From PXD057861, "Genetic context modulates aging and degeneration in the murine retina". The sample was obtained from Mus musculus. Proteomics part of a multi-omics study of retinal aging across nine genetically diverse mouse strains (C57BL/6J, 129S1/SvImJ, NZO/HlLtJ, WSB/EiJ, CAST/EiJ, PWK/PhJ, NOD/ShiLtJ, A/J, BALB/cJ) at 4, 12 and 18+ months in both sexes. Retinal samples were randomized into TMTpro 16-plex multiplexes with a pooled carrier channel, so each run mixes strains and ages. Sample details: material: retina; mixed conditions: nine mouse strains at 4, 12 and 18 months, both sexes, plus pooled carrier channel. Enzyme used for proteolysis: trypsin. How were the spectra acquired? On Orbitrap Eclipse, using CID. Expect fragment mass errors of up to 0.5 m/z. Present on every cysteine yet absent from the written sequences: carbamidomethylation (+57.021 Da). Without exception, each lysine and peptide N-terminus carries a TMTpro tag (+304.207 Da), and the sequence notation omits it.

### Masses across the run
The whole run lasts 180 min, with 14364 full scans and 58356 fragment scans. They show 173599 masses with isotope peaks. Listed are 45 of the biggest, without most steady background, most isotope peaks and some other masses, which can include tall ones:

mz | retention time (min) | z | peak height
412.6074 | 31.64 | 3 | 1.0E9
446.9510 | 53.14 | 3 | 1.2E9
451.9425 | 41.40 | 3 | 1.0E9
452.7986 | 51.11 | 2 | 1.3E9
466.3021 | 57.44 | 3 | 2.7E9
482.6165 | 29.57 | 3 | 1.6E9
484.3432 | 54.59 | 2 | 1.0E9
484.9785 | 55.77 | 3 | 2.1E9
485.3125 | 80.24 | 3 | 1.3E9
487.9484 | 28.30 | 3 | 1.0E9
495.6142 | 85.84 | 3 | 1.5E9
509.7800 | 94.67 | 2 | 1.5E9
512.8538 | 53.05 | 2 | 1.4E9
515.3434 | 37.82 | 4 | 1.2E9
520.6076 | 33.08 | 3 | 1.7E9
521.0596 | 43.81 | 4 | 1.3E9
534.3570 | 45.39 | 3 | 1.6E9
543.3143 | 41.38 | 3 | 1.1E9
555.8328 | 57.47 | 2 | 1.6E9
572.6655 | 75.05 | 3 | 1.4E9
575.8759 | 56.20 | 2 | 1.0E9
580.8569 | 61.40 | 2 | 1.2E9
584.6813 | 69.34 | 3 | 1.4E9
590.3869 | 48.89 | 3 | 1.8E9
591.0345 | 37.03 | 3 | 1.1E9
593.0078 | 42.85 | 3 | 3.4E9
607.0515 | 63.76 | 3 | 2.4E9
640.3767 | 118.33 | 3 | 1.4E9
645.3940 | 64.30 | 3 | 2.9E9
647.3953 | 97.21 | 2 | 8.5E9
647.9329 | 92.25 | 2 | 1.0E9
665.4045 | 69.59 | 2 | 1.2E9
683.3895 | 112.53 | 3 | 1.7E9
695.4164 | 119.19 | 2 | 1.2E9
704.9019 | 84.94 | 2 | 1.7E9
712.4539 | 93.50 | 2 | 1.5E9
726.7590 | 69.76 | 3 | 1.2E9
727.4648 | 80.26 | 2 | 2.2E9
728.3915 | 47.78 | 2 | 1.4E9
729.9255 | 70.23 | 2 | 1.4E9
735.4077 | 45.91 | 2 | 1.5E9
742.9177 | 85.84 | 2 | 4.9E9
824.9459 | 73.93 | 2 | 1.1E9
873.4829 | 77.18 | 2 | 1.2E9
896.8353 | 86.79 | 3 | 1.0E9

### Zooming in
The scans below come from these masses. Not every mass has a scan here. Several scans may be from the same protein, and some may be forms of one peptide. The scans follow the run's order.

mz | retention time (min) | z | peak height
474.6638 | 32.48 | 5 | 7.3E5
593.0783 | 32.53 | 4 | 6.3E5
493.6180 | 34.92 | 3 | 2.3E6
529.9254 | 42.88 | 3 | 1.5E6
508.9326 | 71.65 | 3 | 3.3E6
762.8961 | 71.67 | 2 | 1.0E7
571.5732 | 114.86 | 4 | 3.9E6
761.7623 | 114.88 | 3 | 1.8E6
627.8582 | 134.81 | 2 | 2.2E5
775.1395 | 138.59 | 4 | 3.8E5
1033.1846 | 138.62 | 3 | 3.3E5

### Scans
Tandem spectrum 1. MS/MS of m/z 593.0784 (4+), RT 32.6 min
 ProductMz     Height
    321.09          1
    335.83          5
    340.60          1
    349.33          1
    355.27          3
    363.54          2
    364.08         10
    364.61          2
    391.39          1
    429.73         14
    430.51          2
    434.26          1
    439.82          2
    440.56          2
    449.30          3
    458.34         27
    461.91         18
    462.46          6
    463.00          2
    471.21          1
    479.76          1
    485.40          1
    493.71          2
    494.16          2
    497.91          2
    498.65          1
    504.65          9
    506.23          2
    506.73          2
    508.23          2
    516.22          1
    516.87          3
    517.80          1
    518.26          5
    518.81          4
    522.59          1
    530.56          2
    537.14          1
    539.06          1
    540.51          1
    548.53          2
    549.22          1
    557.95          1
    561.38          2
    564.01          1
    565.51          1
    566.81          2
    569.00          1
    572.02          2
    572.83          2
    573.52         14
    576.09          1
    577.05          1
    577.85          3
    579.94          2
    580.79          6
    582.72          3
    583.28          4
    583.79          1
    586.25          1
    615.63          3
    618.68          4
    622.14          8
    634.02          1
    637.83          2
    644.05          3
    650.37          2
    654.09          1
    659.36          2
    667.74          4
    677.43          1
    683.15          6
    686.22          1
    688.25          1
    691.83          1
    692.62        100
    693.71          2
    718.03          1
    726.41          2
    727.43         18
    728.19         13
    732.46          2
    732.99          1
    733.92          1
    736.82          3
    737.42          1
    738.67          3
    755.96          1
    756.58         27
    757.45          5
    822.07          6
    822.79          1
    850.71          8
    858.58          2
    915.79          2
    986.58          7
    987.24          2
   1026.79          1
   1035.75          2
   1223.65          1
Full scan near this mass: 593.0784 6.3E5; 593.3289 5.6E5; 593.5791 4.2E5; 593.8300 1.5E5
Peak identities: 1035.75 y6, 615.63 y8^2 +GH, 644.05 y9^2 +G, 692.62 y10^2 +P, 756.58 y12^2 +GA, 504.65 y12^3, 822.07 y13^2 +M, 850.71 y14^2 +G, 573.52 b4, 727.43 b6 +PG, 858.58 b7 +M, 458.34 b8^2 +G, 986.58 b9 +A, 622.14 b15^3, 429.73 y9^3 or b7^2
Interpretation: PGGGPGMGAPGGHPKPPHR, high
From: Splicing factor, proline- and glutamine-rich (Sfpq, Q8VIJ6)

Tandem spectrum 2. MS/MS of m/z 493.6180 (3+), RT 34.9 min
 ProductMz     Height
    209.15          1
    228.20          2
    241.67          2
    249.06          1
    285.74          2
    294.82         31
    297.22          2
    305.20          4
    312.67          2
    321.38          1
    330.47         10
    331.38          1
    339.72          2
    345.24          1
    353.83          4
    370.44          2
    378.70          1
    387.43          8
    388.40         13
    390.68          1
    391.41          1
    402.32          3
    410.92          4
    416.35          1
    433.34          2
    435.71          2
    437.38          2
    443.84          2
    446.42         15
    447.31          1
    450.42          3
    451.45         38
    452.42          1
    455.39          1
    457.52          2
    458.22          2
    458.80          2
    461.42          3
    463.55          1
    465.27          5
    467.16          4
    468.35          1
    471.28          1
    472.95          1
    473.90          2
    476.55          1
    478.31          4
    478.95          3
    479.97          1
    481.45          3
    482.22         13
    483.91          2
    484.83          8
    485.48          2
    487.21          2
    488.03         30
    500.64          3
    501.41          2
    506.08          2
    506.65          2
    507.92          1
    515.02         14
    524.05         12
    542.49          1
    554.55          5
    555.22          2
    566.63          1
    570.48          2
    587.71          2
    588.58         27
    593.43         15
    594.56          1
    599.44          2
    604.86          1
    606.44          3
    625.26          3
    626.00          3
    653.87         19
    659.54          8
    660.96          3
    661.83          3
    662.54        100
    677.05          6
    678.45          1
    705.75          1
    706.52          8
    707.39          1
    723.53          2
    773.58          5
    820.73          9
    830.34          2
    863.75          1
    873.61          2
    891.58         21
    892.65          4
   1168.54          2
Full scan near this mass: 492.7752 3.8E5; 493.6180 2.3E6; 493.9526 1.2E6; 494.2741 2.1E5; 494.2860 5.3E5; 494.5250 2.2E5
Peak identities: 451.45 y1 +K, 588.58 y2 +H, 294.82 y2^2, 659.54 y3 +A, 330.47 y3^2, 773.58 y4 +N, 387.43 y4^2, 443.84 y5^2 +L, 465.27 b1 +C, 593.43 b2 +Q, 706.52 b3 +L, 820.73 b4 +N, 410.92 b4^2, 891.58 b5 +A, 446.42 b5^2, 515.02 b6^2 +H, 873.61 b5-H2O, 488.03 prec-H2O^3, 452.42 y1+i, 594.56 b2+i, 707.39 b3+i, 892.65 b5+i
Interpretation: CQLNAHK, high
From: Transcription intermediary factor 1-beta (Trim28, Q62318)

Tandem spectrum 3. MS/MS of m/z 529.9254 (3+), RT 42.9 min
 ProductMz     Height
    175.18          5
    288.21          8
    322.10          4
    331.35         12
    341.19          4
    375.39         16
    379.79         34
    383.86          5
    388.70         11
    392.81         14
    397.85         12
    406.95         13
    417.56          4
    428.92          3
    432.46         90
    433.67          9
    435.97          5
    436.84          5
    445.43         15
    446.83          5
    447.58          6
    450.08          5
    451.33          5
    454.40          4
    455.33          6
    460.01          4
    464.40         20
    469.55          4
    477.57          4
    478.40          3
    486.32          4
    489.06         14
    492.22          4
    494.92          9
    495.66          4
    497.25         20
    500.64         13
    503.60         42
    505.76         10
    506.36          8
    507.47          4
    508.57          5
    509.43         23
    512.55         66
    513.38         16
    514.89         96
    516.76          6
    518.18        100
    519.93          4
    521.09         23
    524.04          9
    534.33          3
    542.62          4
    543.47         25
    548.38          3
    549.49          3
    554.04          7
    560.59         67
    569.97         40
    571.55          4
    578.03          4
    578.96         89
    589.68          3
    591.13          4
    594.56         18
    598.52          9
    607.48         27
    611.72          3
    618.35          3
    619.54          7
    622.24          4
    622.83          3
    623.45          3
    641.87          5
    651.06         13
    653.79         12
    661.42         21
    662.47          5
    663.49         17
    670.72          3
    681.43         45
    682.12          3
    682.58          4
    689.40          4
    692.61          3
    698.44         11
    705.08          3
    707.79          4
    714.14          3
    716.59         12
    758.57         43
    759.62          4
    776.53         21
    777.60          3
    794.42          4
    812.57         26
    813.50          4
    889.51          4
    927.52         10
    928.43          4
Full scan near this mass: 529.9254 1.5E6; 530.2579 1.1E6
Peak identities: 375.39 y3 +SIR, 432.46 y4 +G, 503.60 y5 +A, 560.59 y6 +G, 661.42 y7 +T, 331.35 y7^2, 776.53 y8 +D, 388.70 y8^2, 594.56 b3 +SSD, 681.43 b4 +S, 812.57 b5 +M, 927.52 b6 +D, 464.40 b6^2, 514.89 b7^2 +T, 578.96 b9^2 +GA, 607.48 b10^2 +G, 651.06 b11^2 +S, 489.06 y10-H2O^2, 663.49 b4-H2O, 569.97 b9-H2O^2, 543.47 b8^2 or y6-NH3, 662.47 y7+i, 777.60 y8+i, 813.50 b5+i, 928.43 b6+i
Interpretation: SSDSMDTGAGSIR, high
From: ATPase inhibitor, mitochondrial (Atp5if1, O35143)

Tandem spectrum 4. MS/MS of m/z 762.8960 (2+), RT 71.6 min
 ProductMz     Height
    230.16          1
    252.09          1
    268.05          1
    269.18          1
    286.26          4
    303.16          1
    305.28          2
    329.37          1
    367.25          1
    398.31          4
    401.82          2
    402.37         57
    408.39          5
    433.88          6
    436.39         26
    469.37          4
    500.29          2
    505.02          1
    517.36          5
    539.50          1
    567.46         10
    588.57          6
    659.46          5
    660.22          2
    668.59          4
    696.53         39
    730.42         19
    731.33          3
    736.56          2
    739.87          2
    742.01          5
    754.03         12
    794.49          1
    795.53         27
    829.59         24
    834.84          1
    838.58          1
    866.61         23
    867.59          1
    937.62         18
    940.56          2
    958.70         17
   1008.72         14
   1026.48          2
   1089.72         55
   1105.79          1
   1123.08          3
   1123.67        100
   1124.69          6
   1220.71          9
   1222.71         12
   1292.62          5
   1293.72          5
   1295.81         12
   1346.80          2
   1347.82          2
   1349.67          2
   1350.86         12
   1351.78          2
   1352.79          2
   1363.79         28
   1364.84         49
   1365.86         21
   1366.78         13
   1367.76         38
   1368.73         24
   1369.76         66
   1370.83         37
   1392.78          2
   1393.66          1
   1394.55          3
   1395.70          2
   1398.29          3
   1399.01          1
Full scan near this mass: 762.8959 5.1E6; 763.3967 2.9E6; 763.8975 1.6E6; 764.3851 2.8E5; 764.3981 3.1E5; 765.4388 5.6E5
Peak identities: 402.37 y3 +VQR, 517.36 y4 +D, 588.57 y5 +A, 659.46 y6 +A, 730.42 y7 +A, 829.59 y8 +V, 958.70 y9 +E, 1089.72 y10 +M, 436.39 b1 +M, 567.46 b2 +M, 696.53 b3 +E, 795.53 b4 +V, 866.61 b5 +A, 937.62 b6 +A, 1008.72 b7 +A, 1123.67 b8 +D, 1222.71 b9 +V, 1350.86 b10 +Q, 286.26 y2-NH3, 408.39 a1, 668.59 a3, 754.03 prec-H2O^2, 731.33 y7+i, 867.59 b5+i, 1124.69 b8+i, 1351.78 b10+i
Interpretation: MMEVAAADVQR, high
From: Cytosolic non-specific dipeptidase (Cndp2, Q9D1A2)

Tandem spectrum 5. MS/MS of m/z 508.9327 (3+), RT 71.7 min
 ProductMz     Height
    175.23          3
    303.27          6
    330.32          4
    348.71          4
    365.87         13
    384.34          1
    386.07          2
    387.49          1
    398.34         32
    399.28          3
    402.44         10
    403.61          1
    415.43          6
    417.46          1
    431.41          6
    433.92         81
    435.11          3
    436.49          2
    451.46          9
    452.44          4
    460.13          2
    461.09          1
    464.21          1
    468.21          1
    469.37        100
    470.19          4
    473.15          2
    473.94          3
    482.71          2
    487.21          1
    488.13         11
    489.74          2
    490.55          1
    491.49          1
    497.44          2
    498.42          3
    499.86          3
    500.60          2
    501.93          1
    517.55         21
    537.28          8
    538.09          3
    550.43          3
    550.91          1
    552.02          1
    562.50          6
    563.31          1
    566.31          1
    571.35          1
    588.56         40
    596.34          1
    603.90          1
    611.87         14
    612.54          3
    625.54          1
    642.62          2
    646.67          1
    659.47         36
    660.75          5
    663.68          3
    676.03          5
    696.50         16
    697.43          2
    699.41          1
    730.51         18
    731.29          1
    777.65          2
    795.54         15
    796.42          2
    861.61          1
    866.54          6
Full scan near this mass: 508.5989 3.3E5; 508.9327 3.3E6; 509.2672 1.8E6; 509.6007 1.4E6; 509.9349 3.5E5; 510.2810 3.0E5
Same neutral mass as scan 4, in a different charge state and at about the same time. Recurring here: scan 4's b3, b4, b5, y3, y4, y5, y6 and y7.
Peak identities: 175.23 y1 +R, 303.27 y2 +Q, 402.44 y3 +V, 517.55 y4 +D, 588.56 y5 +A, 659.47 y6 +A, 330.32 y6^2, 730.51 y7 +A, 365.87 y7^2, 415.43 y8^2 +V, 696.50 b3 +MME, 795.54 b4 +V, 398.34 b4^2, 866.54 b5 +A, 433.92 b5^2, 469.37 b6^2 +A, 562.50 b8^2 +AD, 611.87 b9^2 +V, 676.03 b10^2 +Q, 403.61 y3+i, 697.43 b3+i, 796.42 b4+i
Interpretation: MMEVAAADVQR, high
From: Cytosolic non-specific dipeptidase (Cndp2, Q9D1A2)

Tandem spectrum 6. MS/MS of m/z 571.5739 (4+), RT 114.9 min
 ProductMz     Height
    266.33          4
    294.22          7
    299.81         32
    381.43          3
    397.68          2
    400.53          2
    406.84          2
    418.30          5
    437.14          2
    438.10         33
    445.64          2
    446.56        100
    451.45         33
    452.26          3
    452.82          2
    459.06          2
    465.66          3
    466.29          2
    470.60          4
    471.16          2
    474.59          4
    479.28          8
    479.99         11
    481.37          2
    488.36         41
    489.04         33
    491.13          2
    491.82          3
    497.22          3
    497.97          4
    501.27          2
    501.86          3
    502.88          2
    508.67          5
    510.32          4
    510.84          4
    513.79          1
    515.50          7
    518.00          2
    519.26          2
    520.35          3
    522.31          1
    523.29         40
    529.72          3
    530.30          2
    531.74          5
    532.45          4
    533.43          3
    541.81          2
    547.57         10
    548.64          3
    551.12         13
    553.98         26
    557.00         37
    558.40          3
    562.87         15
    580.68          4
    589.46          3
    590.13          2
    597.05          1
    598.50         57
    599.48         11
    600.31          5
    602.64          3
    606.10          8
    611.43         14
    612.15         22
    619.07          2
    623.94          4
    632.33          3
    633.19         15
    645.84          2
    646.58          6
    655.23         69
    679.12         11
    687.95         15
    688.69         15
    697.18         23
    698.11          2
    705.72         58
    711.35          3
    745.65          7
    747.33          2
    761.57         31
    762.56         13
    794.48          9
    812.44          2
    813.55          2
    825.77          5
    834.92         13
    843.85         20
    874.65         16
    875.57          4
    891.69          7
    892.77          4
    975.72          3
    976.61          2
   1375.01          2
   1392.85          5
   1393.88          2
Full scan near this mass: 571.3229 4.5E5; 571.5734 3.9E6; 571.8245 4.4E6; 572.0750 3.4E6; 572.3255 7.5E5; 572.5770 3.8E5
Peak identities: 451.45 y1 +K, 598.50 y2 +F, 299.81 y2^2, 891.69 y5 +PPV, 446.56 y5^2, 553.98 y7^2 +SQ, 611.43 y8^2 +D, 655.23 y9^2 +S, 705.72 y10^2 +T, 646.58 b3 +LDL, 761.57 b4 +D, 874.65 b5 +L, 438.10 b5^2, 975.72 b6 +T, 488.36 b6^2, 589.46 b8^2 +SD, 633.19 b9^2 +S, 1392.85 b10 +Q, 697.18 b10^2, 745.65 b11^2 +P, 843.85 b13^2 +PV, 515.50 b2-H2O, 623.94 b9-H2O^2, 687.95 b10-H2O^2, 452.26 y1+i, 599.48 y2+i, 762.56 b4+i, 875.57 b5+i, 892.77 y5+i, 976.61 b6+i, 1393.88 b10+i
Interpretation: LDLDLTSDSQPPVFK, high
From: Transcription intermediary factor 1-beta (Trim28, Q62318)

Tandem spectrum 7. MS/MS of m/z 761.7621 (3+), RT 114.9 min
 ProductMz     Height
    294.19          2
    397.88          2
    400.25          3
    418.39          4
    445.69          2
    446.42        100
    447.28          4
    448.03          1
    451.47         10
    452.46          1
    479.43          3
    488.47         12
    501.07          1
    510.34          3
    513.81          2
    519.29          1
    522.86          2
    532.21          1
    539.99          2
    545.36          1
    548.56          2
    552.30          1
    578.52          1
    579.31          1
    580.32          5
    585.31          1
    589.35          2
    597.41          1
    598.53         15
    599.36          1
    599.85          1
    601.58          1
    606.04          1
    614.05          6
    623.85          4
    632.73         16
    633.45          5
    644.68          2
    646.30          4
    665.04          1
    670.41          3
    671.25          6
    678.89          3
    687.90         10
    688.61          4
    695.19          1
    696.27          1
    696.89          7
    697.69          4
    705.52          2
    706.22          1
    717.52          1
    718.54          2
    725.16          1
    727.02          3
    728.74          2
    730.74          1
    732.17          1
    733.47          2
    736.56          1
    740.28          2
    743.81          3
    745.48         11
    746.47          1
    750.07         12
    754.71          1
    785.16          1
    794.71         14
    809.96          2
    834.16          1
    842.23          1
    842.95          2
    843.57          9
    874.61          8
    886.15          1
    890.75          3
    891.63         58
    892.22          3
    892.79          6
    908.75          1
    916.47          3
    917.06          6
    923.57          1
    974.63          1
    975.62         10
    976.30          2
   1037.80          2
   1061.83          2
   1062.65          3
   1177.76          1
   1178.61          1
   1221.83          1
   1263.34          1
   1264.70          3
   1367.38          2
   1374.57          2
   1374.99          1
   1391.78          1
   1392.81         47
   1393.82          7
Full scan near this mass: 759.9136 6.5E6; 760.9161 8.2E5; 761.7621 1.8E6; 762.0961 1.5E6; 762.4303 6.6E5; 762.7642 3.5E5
The same neutral mass as scan 6, in a different charge state and at about the same time. Shared peaks include that scan's b10, b11^2, b13^2, y1, y2, y5, y5^2 and y10^2.
Peak identities: 451.47 y1 +K, 598.53 y2 +F, 794.71 y4 +PV, 397.88 y4^2, 891.63 y5 +P, 446.42 y5^2, 510.34 y6^2 +Q, 705.52 y10^2, 418.39 b1 +L, 874.61 b5, 975.62 b6 +T, 488.47 b6^2, 1062.65 b7 +S, 1264.70 b9 +DS, 632.73 b9^2, 1392.81 b10 +Q, 745.48 b11^2 +P, 843.57 b13^2 +PV, 917.06 b14^2 +F, 522.86 b7-H2O^2, 687.90 b10-H2O^2, 452.46 y1+i, 599.36 y2+i, 1393.82 b10+i
Interpretation: LDLDLTSDSQPPVFK, high
From: Transcription intermediary factor 1-beta (Trim28, Q62318)

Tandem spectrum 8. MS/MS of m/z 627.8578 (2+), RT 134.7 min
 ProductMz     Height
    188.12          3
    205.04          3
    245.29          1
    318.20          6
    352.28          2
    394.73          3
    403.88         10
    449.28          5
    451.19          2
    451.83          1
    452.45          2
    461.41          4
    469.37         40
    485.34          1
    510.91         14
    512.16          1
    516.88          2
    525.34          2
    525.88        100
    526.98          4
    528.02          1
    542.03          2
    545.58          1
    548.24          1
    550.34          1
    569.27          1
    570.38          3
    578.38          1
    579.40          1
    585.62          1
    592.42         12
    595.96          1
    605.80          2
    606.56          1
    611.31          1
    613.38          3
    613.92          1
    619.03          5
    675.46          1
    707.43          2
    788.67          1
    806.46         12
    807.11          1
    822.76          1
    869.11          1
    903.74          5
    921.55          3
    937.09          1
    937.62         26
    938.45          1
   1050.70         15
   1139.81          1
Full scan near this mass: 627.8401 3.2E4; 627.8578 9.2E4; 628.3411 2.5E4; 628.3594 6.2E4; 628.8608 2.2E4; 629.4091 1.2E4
Peak identities: 205.04 y1 +W, 318.20 y2 +L, 449.28 y3 +M, 707.43 b4, 806.46 b5 +V, 937.62 b6 +M, 1050.70 b7 +L, 188.12 y1-NH3, 619.03 prec-H2O^2, 938.45 b6+i
Interpretation: LTSTVMLW, high
From: F-actin-capping protein subunit beta (Capzb, P47757)

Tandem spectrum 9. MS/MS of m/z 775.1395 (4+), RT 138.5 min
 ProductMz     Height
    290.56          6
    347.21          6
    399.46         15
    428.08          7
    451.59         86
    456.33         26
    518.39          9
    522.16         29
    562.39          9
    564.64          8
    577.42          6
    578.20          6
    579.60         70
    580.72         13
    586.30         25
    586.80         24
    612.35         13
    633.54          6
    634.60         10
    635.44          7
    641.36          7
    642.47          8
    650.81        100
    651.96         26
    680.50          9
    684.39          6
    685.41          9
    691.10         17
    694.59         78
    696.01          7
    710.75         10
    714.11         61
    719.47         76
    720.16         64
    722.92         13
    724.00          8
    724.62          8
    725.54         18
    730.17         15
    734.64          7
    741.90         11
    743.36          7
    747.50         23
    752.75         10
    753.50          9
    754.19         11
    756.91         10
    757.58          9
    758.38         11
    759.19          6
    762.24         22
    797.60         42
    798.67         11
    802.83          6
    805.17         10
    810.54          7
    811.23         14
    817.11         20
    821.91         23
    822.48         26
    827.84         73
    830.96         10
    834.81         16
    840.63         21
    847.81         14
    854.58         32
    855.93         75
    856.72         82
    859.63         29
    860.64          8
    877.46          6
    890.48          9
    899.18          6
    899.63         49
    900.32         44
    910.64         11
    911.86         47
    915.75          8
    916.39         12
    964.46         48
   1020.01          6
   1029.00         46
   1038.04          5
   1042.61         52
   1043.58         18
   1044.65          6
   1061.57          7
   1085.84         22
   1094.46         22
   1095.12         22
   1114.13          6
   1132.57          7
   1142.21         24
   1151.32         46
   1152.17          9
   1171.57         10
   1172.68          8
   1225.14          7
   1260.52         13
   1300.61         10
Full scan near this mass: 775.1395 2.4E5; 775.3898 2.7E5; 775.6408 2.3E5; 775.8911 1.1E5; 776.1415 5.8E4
Peak identities: 451.59 y1 +K, 579.60 y2 +Q, 290.56 y2^2, 650.81 y3 +A, 797.60 y4 +F, 399.46 y4^2, 910.64 y5 +I, 634.60 y8^2 +DEL, 691.10 y9^2 +L, 827.84 y12^2 +SEG, 855.93 y13^2 +G, 899.63 y14^2 +S, 964.46 y15^2 +E, 1029.00 y16^2 +E, 1094.46 y17^2 +M, 612.35 b2 +FC, 725.54 b3 +L, 854.58 b4 +E, 911.86 b5 +G, 1042.61 b6 +M, 1171.57 b7 +E, 1300.61 b8 +E, 830.96 b12^2, 859.63 b13^2 +G, 916.39 b14^2 +L, 1151.32 b18^2, 1260.52 b20^2 +FA, 633.54 y3-NH3, 757.58 b11-H2O^2, 580.72 y2+i, 651.96 y3+i, 798.67 y4+i, 1043.58 b6+i, 1172.68 b7+i
Interpretation: FCLEGMEESGSEGLDELIFAQK, high
From: Cytosolic non-specific dipeptidase (Cndp2, Q9D1A2)

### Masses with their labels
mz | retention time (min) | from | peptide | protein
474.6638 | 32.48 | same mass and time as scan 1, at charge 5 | PGGGPGMGAPGGHPKPPHR | Sfpq
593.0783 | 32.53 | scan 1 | PGGGPGMGAPGGHPKPPHR | Sfpq
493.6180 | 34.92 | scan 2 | CQLNAHK | Trim28
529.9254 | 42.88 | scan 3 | SSDSMDTGAGSIR | Atp5if1
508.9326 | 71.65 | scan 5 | MMEVAAADVQR | Cndp2
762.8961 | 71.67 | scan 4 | MMEVAAADVQR | Cndp2
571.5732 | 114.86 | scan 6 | LDLDLTSDSQPPVFK | Trim28
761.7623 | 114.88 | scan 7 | LDLDLTSDSQPPVFK | Trim28
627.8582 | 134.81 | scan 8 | LTSTVMLW | Capzb
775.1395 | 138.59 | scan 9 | FCLEGMEESGSEGLDELIFAQK | Cndp2
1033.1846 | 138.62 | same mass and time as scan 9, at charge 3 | FCLEGMEESGSEGLDELIFAQK | Cndp2

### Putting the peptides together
- Scans 2, 6 and 7: 2 peptides of Transcription intermediary factor 1-beta (Trim28, Q62318). These scans cover residues 233-239 and 493-507 of its 834 residues.
- Scans 4, 5 and 9: 2 peptides of Cytosolic non-specific dipeptidase (Cndp2, Q9D1A2). These scans cover residues 44-54 and 160-181 of its 475 residues.